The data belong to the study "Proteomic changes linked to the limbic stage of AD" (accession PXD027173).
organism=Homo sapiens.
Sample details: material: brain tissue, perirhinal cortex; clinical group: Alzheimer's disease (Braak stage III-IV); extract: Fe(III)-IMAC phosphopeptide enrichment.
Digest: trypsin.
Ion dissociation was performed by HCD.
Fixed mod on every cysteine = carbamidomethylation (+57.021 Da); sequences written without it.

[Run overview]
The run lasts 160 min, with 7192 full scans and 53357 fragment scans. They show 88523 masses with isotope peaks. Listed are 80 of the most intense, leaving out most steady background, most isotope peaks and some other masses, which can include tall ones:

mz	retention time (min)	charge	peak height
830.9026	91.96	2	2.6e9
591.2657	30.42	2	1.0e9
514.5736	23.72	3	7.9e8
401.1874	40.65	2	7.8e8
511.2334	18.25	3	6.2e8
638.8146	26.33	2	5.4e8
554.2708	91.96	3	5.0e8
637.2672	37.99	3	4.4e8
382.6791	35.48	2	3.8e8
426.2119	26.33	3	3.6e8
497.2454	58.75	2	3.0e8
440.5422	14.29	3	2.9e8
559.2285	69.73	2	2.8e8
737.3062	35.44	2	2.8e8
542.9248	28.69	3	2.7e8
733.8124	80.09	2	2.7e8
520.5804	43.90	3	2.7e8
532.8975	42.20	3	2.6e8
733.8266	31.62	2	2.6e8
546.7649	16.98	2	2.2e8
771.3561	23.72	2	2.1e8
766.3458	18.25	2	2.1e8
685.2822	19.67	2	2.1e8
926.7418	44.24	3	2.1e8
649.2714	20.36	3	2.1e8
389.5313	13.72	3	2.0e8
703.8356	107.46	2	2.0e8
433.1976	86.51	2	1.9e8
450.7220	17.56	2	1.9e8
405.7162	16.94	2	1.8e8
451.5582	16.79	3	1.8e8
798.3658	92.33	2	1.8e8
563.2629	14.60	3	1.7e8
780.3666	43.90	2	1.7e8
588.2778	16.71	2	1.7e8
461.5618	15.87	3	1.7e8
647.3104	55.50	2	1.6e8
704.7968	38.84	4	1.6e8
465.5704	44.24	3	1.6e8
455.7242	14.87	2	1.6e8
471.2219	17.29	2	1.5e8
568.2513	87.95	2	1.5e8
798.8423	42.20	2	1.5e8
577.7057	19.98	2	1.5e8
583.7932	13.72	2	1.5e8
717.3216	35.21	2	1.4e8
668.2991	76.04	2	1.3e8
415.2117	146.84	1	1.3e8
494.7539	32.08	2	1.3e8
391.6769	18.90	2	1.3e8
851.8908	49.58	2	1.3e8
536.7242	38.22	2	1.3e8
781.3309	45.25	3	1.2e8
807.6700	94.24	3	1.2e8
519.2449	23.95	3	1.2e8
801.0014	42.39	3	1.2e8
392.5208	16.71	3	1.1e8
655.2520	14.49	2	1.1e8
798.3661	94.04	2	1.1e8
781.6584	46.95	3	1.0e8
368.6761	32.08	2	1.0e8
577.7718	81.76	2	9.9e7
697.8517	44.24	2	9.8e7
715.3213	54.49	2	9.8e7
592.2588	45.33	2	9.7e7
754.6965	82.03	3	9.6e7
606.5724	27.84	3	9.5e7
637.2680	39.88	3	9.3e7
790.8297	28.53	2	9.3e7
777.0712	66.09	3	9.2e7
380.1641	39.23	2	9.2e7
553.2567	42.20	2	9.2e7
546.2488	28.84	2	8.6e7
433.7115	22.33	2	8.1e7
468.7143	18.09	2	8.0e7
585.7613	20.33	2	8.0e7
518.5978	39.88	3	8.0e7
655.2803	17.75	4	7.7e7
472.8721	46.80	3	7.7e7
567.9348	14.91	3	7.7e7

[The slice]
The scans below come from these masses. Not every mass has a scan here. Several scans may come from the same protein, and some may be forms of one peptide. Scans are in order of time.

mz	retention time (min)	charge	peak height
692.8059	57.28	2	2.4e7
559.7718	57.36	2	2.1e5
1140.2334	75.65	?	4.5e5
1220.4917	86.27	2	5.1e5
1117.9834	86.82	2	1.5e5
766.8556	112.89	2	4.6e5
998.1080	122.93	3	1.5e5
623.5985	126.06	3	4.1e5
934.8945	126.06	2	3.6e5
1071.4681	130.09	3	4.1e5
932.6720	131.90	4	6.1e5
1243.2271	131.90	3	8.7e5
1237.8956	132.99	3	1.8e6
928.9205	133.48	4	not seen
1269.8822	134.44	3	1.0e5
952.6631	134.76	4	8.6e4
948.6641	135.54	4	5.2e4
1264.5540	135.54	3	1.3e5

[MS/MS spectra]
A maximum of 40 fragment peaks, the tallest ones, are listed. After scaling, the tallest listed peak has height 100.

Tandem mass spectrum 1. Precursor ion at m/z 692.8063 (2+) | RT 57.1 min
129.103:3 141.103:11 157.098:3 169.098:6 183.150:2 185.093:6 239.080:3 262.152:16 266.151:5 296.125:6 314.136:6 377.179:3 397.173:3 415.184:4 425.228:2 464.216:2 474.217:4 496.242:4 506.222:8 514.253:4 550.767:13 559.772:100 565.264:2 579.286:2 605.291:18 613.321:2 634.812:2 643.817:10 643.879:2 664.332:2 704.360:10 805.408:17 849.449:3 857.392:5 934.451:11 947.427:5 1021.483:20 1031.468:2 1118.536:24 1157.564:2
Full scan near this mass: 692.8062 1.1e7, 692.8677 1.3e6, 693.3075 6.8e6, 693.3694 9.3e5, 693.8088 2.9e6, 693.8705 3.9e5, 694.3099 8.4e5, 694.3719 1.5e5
Labelled peaks:
559.772  y10(2+)
1118.536  y10
1021.483  y9
605.291  y5
805.408  y7
262.152  y2
550.767  y10-H2O(2+)
934.451  y8
704.360  y6
643.817  p-H3PO4(2+)
506.222  y4
314.136  PSE internal
296.125  PSE-H2O internal
185.093  PS internal
169.098  b2-H3PO4
266.151  b3-H3PO4
415.184  PSET internal
514.253  PSETV internal
157.098  PS-CO internal
239.080  a2
377.179  y3
613.321  PSETVV internal
Ranking: {"S(ph)VPSETVVEDSR": "very strong"}

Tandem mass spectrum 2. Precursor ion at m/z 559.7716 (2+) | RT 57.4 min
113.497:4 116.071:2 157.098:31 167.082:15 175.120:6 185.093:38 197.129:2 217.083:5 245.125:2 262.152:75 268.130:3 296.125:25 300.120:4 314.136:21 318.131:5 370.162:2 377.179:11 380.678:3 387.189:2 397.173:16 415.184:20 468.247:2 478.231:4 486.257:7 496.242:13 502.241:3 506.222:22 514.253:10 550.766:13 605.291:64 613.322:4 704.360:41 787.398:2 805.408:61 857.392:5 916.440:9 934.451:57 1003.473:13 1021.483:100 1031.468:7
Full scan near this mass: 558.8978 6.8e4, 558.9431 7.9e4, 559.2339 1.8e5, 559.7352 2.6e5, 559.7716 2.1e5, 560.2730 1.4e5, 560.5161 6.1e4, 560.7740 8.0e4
Compared with scan 1, this peptide measures about 266.07 Da lighter. The peaks in common include scan 1's y2, y3, y4, y5, y6, y7, y8 and y9.
Labelled peaks:
1021.483  y9
262.152  y2
605.291  y5
805.408  y7
934.451  y8
704.360  y6
185.093  b2
157.098  a2
296.125  b3-H2O
506.222  y4
314.136  b3
415.184  b4
397.173  b4-H2O
167.082  b2-H2O
1003.473  y9-H2O
496.242  b5-H2O
550.766  p-H2O(2+)
377.179  y3
514.253  b5
916.440  y8-H2O
486.257  a5
175.120  y1
318.131  SET internal
857.392  b8
217.083  SE internal
613.322  b6
300.120  SET-H2O internal
502.241  y9-H2O(2+)
245.125  y2-NH3
387.189  a4
787.398  y7-H2O
Ranking: {"PSETVVEDSR": "very strong"}

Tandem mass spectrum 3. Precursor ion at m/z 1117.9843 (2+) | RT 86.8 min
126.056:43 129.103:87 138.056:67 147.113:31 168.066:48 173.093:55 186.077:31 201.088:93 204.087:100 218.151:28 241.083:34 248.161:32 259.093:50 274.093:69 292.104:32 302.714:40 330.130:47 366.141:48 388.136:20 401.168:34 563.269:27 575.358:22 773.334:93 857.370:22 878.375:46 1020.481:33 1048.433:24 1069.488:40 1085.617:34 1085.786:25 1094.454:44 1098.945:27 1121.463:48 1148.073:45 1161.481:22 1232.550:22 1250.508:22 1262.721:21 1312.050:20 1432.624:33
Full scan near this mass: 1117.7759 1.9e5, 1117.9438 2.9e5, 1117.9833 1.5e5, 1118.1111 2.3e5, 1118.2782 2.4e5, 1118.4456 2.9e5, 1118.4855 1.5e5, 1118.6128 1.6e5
Labelled peaks:
129.103  y1-H2O
173.093  b2
1020.481  y9-H3PO4
147.113  y1
218.151  y2
857.370  b9-H2O
575.358  y5
Ranking: {"ATGEESTQAEISCES(ph)PFLAK": "moderate", "ATGEESTQAEIS(ph)CESPFLAK": "very weak"}
The fragments leave the site open.

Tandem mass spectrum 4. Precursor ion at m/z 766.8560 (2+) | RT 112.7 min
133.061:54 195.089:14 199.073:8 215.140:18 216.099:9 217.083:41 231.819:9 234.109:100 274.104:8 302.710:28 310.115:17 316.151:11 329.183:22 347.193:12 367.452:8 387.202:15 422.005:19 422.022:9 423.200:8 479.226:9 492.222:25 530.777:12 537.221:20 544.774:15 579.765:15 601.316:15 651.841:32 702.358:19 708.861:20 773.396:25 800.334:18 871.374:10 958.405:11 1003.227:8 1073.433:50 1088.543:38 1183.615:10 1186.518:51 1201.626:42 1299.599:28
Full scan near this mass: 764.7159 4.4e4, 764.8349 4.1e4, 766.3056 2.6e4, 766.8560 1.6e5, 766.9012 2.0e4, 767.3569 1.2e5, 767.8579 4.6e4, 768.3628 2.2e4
Labelled peaks:
234.109  y2
133.061  y1
1186.518  b11
1073.433  b10
1201.626  b12-H3PO4
217.083  y2-NH3
1088.543  b11-H3PO4
651.841  b13-H3PO4(2+)
1299.599  b12
492.222  b5-H3PO4
773.396  b8-H3PO4
329.183  y3-H2O
537.221  b10(2+)
702.358  b7-H3PO4
800.334  b7
215.140  LT internal
310.115  b3
601.316  b12-H3PO4(2+)
387.202  b8-H3PO4(2+)
544.774  b11-H3PO4(2+)
195.089  b2
347.193  y3
316.151  SDI internal
958.405  b9
871.374  b8
216.099  y2-H2O
274.104  ASD internal
423.200  b4
Ranking: {"GHDLS(ph)PLASDILTN": "very strong"}

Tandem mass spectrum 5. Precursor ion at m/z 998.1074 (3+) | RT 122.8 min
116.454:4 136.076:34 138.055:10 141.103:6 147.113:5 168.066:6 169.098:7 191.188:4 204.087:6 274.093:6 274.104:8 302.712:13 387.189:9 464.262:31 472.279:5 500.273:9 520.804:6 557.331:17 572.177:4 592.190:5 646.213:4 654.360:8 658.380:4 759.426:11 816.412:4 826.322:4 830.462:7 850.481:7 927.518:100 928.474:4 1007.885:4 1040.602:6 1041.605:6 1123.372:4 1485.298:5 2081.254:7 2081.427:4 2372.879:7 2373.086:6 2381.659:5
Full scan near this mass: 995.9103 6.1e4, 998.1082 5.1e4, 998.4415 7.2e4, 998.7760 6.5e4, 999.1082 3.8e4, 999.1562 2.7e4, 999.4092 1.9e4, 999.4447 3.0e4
Labelled peaks:
927.518  y9
136.076  immonium Y
464.262  y9(2+)
557.331  y5
759.426  y7
500.273  b5
387.189  b4
274.104  b3
830.462  y8
169.098  PA internal
1041.605  y10 M+1
1040.602  y10
520.804  y10(2+)
141.103  PA-CO internal
472.279  a5
147.113  y1
816.412  b8
658.380  y6
Ranking: {"ASDILTNTSGS(ph)MDEGDDYLPATTPALEK": "weak", "ASDILTNTS(ph)GSMDEGDDYLPATTPALEK": "very weak", "ASDILTNTSGSMDEGDDY(ph)LPATTPALEK": "very weak"}
The fragments leave the site open.

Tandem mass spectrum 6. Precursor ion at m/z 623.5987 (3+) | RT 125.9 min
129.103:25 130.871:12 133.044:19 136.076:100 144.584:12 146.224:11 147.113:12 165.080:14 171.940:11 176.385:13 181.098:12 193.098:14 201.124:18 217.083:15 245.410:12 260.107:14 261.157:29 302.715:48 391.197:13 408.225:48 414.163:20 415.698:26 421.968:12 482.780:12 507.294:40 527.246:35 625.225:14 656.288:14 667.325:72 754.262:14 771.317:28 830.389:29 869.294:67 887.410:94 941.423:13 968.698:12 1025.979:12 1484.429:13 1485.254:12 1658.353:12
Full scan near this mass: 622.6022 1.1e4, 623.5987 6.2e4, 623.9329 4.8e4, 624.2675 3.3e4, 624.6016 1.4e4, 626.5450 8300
Labelled peaks:
136.076  immonium Y
887.410  y7
667.325  y5
869.294  b7
408.225  y3
507.294  y4
527.246  b5-H3PO4
830.389  y6
261.157  y2
771.317  b7-H3PO4
415.698  y6(2+)
129.103  y1-H2O
414.163  b4-H3PO4
133.044  immonium C(cam)
217.083  b2
625.225  b5
656.288  b6-H3PO4
260.107  CV internal
754.262  b6
941.423  b9-H3PO4
391.197  y3-NH3
147.113  y1
Ranking: {"TDS(ph)QLEDLGYCVFNK": "strong", "T(ph)DSQLEDLGYCVFNK": "very weak"}
The fragments leave the site open.

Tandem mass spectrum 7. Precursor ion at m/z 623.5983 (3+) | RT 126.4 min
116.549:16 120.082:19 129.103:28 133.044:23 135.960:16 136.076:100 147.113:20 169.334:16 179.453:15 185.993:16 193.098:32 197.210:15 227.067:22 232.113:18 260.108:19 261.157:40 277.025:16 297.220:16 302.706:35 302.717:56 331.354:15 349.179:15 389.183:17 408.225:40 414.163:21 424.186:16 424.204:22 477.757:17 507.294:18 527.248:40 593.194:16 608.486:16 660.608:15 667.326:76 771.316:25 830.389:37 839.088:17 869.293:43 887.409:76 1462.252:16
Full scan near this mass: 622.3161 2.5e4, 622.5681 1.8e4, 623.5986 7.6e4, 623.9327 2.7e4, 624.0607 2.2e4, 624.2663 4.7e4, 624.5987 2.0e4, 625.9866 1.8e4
Same precursor as scan 6. A modification may sit on another residue here, which would move the fragments between the two sites. Shared peaks include scan 6's b7, y1, y2, y3, y4, y5, y6 and y7.
Labelled peaks:
136.076  immonium Y
667.326  y5
887.409  y7
869.293  b7
261.157  y2
408.225  y3
527.248  b5-H3PO4
830.389  y6
129.103  y1-H2O
771.316  b7-H3PO4
133.044  immonium C(cam)
414.163  b4-H3PO4
147.113  y1
120.082  immonium F
260.108  CV internal
232.113  CV-CO internal
507.294  y4
Ranking: {"T(ph)DSQLEDLGYCVFNK": "weak", "TDS(ph)QLEDLGYCVFNK": "weak"}
The fragments leave the site open.

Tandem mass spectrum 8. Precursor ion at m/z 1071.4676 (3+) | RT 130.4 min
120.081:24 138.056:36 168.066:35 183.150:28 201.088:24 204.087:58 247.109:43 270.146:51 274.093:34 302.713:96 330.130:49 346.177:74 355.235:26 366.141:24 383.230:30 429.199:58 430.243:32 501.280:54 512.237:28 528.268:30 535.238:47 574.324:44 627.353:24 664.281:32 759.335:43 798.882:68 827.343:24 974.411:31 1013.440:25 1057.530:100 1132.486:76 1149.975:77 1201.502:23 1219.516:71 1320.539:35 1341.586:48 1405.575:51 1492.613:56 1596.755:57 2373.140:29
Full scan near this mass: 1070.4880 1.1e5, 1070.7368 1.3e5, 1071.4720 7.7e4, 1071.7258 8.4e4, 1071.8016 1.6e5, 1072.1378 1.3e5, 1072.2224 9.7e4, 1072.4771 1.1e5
Labelled peaks:
1132.486  y10
346.177  b3-H2O
1219.516  y11
1492.613  y14
1405.575  y13
535.238  y5
574.324  b5
247.109  b2-H2O
664.281  y6
974.411  y8
827.343  y7
120.081  immonium F
1201.502  y11-H2O
Ranking: {"YTVPLPS(ph)PVQDSENLSGESGTFYEGTDDK": "moderate", "YTVPLPSPVQDS(ph)ENLSGESGTFYEGTDDK": "very weak"}
The fragments leave the site open.

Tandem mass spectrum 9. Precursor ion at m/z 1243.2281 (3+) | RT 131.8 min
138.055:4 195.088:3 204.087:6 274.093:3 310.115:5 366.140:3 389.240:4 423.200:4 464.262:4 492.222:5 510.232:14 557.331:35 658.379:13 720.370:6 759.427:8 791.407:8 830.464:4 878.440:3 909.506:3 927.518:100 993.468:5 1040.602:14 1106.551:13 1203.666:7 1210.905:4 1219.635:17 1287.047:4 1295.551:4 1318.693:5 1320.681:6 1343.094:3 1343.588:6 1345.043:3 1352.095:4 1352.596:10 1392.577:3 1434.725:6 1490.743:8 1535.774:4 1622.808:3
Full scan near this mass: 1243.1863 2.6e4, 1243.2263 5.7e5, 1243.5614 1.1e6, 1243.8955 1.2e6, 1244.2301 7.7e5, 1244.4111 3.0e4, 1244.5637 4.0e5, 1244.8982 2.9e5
Relative to scan 4, the neutral mass is about 2194.97 Da heavier. The peaks in common include that scan's b2, b3 and b4.
Labelled peaks:
927.518  y9
557.331  y5
1219.635  b12
510.232  b5
1040.602  y10
658.379  y6
1106.551  b11
1352.596  b26-H3PO4(2+) M+1
791.407  b8
759.427  y7
1490.743  y14
1203.666  y11
1320.681  b13
720.370  b7
1434.725  b14
993.468  b10
492.222  b5-H2O
310.115  b3
1318.693  y12
1352.095  b26-H3PO4(2+)
464.262  y9(2+)
830.464  y8
1535.774  b15
423.200  b4
1295.551  b25-H3PO4(2+)
389.240  y3
909.506  y9-H2O
1392.577  b26-NH3(2+)
1622.808  b16
878.440  b9
195.088  b2
Ranking: {"GHDLSPLASDILTNTSGS(ph)M(ox)DEGDDYLPATTPALEK": "strong", "GHDLSPLASDILTNTS(ph)GSM(ox)DEGDDYLPATTPALEK": "very weak"}
The fragments leave the site open.

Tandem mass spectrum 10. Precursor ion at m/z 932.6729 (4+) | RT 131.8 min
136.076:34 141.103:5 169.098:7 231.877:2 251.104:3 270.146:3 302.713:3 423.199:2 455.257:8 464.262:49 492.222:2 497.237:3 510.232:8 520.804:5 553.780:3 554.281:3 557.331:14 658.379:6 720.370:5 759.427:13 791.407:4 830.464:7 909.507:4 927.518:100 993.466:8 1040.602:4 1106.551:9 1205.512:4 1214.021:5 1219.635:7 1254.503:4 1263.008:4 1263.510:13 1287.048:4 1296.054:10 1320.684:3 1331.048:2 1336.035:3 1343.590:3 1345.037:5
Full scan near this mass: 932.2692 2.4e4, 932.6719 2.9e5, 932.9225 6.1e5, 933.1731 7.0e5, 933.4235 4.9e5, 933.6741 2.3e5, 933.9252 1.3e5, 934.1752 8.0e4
Labelled peaks:
927.518  y9
464.262  y9(2+)
136.076  immonium Y
557.331  y5
759.427  y7
1106.551  b11
455.257  y9-H2O(2+)
510.232  b5
993.466  b10
830.464  y8
1219.635  b12
169.098  PA internal
658.379  y6
1214.021  b24-H3PO4(2+)
520.804  y10(2+)
720.370  b7
141.103  PA-CO internal
791.407  b8
1040.602  y10
909.507  y9-H2O
1254.503  b24-NH3(2+)
1263.008  b24(2+)
1336.035  b25-NH3(2+)
554.281  b11(2+) M+1
553.780  b11(2+)
270.146  PAT internal
1320.684  b13
497.237  b10(2+)
492.222  b5-H2O
423.199  b4
Ranking: {"GHDLSPLASDILTNTS(ph)GSM(ox)DEGDDYLPATTPALEK": "very weak", "GHDLSPLASDILTNTSGS(ph)M(ox)DEGDDYLPATTPALEK": "very weak", "GHDLSPLASDILTNT(ph)SGSM(ox)DEGDDYLPATTPALEK": "very weak"}
The fragments leave the site open.

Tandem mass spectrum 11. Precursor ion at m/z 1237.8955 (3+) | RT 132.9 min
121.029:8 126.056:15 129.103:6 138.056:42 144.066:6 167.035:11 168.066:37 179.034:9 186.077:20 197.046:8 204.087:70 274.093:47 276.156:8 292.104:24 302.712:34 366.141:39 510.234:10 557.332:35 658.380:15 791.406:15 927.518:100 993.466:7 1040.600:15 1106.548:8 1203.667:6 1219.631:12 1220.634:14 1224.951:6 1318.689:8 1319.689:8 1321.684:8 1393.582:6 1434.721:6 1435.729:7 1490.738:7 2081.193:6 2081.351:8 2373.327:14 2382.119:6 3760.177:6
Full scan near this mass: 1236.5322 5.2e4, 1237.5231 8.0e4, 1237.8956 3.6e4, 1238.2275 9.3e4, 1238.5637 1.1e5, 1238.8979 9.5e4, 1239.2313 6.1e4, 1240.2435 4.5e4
Labelled peaks:
927.518  y9
557.332  y5
292.104  b3-H2O
1040.600  y10
658.380  y6
791.406  b8
1220.634  b12 M+1
1219.631  b12
510.234  b5
1106.548  b11
1319.689  y12 M+1
1318.689  y12
276.156  y2
1435.729  b14 M+1
1490.738  y14
993.466  b10
129.103  y1-H2O
1203.667  y11
1434.721  b14
Ranking: {"GHDLSPLASDILTNTS(ph)GSMDEGDDYLPATTPALEK": "very weak", "GHDLSPLASDILTNTSGS(ph)MDEGDDYLPATTPALEK": "very weak", "GHDLSPLASDILTNT(ph)SGSMDEGDDYLPATTPALEK": "very weak"}
The fragments leave the site open.

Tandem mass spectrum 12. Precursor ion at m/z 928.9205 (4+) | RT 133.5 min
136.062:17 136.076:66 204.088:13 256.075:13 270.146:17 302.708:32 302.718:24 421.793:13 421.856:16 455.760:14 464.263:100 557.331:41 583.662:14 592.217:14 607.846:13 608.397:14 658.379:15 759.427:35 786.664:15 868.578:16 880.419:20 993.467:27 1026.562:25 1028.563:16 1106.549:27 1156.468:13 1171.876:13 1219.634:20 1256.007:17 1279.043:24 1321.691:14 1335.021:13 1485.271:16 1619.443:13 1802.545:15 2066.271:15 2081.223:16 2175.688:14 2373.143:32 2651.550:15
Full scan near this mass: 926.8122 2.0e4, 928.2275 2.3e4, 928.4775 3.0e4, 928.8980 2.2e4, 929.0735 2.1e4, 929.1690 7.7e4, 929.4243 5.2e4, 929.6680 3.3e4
Labelled peaks:
464.263  y9(2+)
136.076  immonium Y
557.331  y5
759.427  y7
993.467  b10
1106.549  b11
1219.634  b12
270.146  PAT internal
658.379  y6
Ranking: {"GHDLSPLASDILTNTSGSMDEGDDY(ph)LPATTPALEK as its M+1 isotope": "very weak", "GHDLSPLASDILTNTS(ph)GSMDEGDDYLPATTPALEK as its M+1 isotope": "very weak", "GHDLSPLASDILTNTSGS(ph)MDEGDDYLPATTPALEK as its M+1 isotope": "very weak", "GHDLSPLASDILT(ph)N(deam)TSGSMDEGDDYLPATTPALEK": "very weak"}

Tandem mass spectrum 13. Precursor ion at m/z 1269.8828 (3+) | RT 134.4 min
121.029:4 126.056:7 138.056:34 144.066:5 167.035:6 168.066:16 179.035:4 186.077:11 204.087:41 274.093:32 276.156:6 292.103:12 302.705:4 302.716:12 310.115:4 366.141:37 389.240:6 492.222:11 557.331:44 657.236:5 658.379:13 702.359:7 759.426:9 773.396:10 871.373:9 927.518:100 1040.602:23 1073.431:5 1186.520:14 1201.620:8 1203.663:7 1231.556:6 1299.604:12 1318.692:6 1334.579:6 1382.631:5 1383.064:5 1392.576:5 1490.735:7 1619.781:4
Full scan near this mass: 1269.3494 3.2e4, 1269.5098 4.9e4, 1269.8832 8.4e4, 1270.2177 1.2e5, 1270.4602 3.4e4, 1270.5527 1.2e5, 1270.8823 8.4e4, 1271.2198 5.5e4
Labelled peaks:
927.518  y9
557.331  y5
1040.602  y10
1186.520  b11
658.379  y6
1299.604  b12
292.103  b3-H2O
492.222  b5-H3PO4
773.396  b8-H3PO4
871.373  b8
759.426  y7
1201.620  b12-H3PO4
702.359  b7-H3PO4
1203.663  y11
1490.735  y14
1318.692  y12
276.156  y2
389.240  y3
1073.431  b10
1382.631  b13-H2O
1619.781  y15
310.115  b3
Ranking: {"GHDLS(ph)PLASDILTNTS(ph)GSM(ox)DEGDDYLPATTPALEK": "very weak", "GHDLS(ph)PLASDILTNTSGS(ph)M(ox)DEGDDYLPATTPALEK": "very weak", "GHDLS(ph)PLASDILTNT(ph)SGSM(ox)DEGDDYLPATTPALEK": "very weak", "GHDLS(ph)PLASDILT(ph)NTSGSM(ox)DEGDDYLPATTPALEK": "very weak"}
The fragments leave the site open.

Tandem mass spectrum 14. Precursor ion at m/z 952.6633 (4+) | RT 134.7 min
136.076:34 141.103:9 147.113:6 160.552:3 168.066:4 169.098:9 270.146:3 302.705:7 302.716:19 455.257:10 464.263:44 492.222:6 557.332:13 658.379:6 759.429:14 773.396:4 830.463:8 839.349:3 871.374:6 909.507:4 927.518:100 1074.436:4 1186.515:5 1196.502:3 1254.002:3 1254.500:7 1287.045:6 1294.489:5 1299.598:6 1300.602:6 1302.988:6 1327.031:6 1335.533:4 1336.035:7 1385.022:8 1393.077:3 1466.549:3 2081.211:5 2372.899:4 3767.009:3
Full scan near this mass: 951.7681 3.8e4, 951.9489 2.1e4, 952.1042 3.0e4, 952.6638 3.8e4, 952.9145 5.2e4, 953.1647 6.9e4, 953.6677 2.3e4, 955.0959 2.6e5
Labelled peaks:
927.518  y9
464.263  y9(2+)
136.076  immonium Y
759.429  y7
557.332  y5
455.257  y9-H2O(2+)
169.098  PA internal
141.103  PA-CO internal
830.463  y8
1336.035  b25-H3PO4(2+) M+1
1254.500  b24-H3PO4(2+) M+1
147.113  y1
871.374  b8
1300.602  b12 M+1
658.379  y6
1302.988  b24(2+)
492.222  b5-H3PO4
1299.598  b12
1186.515  b11
1294.489  b24-NH3(2+)
773.396  b8-H3PO4
909.507  y9-H2O
1335.533  b25-H3PO4(2+)
270.146  PAT internal
1254.002  b24-H3PO4(2+)
Ranking: {"GHDLS(ph)PLASDILTNTS(ph)GSM(ox)DEGDDYLPATTPALEK": "very weak", "GHDLS(ph)PLASDILTNTSGS(ph)M(ox)DEGDDYLPATTPALEK": "very weak", "GHDLS(ph)PLASDILTNT(ph)SGSM(ox)DEGDDYLPATTPALEK": "very weak", "GHDLS(ph)PLASDILT(ph)NTSGSM(ox)DEGDDYLPATTPALEK": "very weak"}
The fragments leave the site open.

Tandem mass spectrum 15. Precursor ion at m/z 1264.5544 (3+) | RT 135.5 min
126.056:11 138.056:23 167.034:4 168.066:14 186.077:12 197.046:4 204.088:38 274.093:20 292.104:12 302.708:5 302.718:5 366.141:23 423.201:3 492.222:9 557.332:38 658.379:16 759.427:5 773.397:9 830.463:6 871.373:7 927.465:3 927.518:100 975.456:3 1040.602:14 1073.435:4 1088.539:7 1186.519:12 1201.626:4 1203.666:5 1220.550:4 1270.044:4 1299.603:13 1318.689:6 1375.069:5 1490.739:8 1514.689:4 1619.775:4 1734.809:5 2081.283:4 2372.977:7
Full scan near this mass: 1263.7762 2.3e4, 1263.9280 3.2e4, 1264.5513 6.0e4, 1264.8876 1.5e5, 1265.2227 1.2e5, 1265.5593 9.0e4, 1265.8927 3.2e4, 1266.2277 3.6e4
Labelled peaks:
927.518  y9
557.332  y5
658.379  y6
1040.602  y10
1299.603  b12
1186.519  b11
292.104  b3-H2O
773.397  b8-H3PO4
492.222  b5-H3PO4
1490.739  y14
871.373  b8
1088.539  b11-H3PO4
1318.689  y12
830.463  y8
759.427  y7
1734.809  y16
1203.666  y11
1073.435  b10
1514.689  b14
1201.626  b12-H3PO4
1619.775  y15
423.201  b4
975.456  b10-H3PO4
Ranking: {"GHDLS(ph)PLASDILTNTS(ph)GSMDEGDDYLPATTPALEK": "weak", "GHDLS(ph)PLASDILTNTSGS(ph)MDEGDDYLPATTPALEK": "very weak", "GHDLS(ph)PLASDILTNT(ph)SGSMDEGDDYLPATTPALEK": "very weak"}
The fragments leave the site open.

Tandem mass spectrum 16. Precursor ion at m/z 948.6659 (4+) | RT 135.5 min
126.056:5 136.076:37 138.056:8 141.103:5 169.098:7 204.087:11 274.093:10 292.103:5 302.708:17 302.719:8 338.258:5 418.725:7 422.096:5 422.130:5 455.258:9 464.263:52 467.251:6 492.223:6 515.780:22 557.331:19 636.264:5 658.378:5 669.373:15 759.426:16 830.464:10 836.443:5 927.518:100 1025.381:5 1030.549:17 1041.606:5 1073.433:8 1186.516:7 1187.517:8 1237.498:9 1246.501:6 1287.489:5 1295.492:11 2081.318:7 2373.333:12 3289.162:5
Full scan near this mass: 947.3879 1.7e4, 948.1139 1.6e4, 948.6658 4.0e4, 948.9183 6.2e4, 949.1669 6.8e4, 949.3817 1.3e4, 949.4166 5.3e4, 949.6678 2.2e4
Labelled peaks:
927.518  y9
464.263  y9(2+)
136.076  immonium Y
557.331  y5
759.426  y7
830.464  y8
455.258  y9-H2O(2+)
1073.433  b10
1187.517  b11 M+1
169.098  PA internal
1186.516  b11
492.223  b5-H3PO4
292.103  b3-H2O
658.378  y6
141.103  PA-CO internal
Ranking: {"GHDLS(ph)PLASDILTNTS(ph)GSMDEGDDYLPATTPALEK": "very weak", "GHDLS(ph)PLASDILTNTSGS(ph)MDEGDDYLPATTPALEK": "very weak", "GHDLS(ph)PLASDILT(ph)NTSGSMDEGDDYLPATTPALEK": "very weak", "GHDLS(ph)PLASDILTNT(ph)SGSMDEGDDYLPATTPALEK": "very weak"}
The fragments leave the site open.

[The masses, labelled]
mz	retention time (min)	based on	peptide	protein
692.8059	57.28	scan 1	S(ph)VPSETVVEDSR	MAP2
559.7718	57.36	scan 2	PSETVVEDSR	MAP2
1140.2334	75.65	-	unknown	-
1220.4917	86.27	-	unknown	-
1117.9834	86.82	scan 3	ATGEESTQAEISCES(ph)PFLAK (site uncertain)	MAP2
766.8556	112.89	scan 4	GHDLS(ph)PLASDILTN	MAP2
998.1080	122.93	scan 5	ASDILTNTSGS(ph)MDEGDDYLPATTPALEK (site uncertain)	MAP2
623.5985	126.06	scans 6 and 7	TDS(ph)QLEDLGYCVFNK (site uncertain)	MAP2
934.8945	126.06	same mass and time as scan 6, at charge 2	TDS(ph)QLEDLGYCVFNK (site uncertain)	MAP2
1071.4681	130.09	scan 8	YTVPLPS(ph)PVQDSENLSGESGTFYEGTDDK (site uncertain)	MAP2
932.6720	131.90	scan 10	GHDLSPLASDILTNTS(ph)GSM(ox)DEGDDYLPATTPALEK (site uncertain)	MAP2
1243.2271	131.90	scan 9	GHDLSPLASDILTNTSGS(ph)M(ox)DEGDDYLPATTPALEK (site uncertain)	MAP2
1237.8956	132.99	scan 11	GHDLSPLASDILTNTS(ph)GSMDEGDDYLPATTPALEK (site uncertain)	MAP2
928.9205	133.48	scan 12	GHDLSPLASDILTNTSGSMDEGDDY(ph)LPATTPALEK as its M+1 isotope (only a guess)	MAP2, if the peptide is right
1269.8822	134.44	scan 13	GHDLS(ph)PLASDILTNTS(ph)GSM(ox)DEGDDYLPATTPALEK (site uncertain)	MAP2
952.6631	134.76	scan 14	GHDLS(ph)PLASDILTNTS(ph)GSM(ox)DEGDDYLPATTPALEK (site uncertain)	MAP2
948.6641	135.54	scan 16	GHDLS(ph)PLASDILTNTS(ph)GSMDEGDDYLPATTPALEK (only a guess)	MAP2, if the peptide is right
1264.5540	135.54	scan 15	GHDLS(ph)PLASDILTNTS(ph)GSMDEGDDYLPATTPALEK (site uncertain)	MAP2

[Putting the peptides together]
- Scans 1, 2, 3, 4, 5, 6, 7, 8, 9, 10, 11, 13, 14 and 15: 8 peptides of Microtubule-associated protein 2 (MAP2, P11137). These scans cover residues 721-755, 774-793, 833-844 and 860-903 of its 1827 residues. Scans 12 and 16 may belong here too.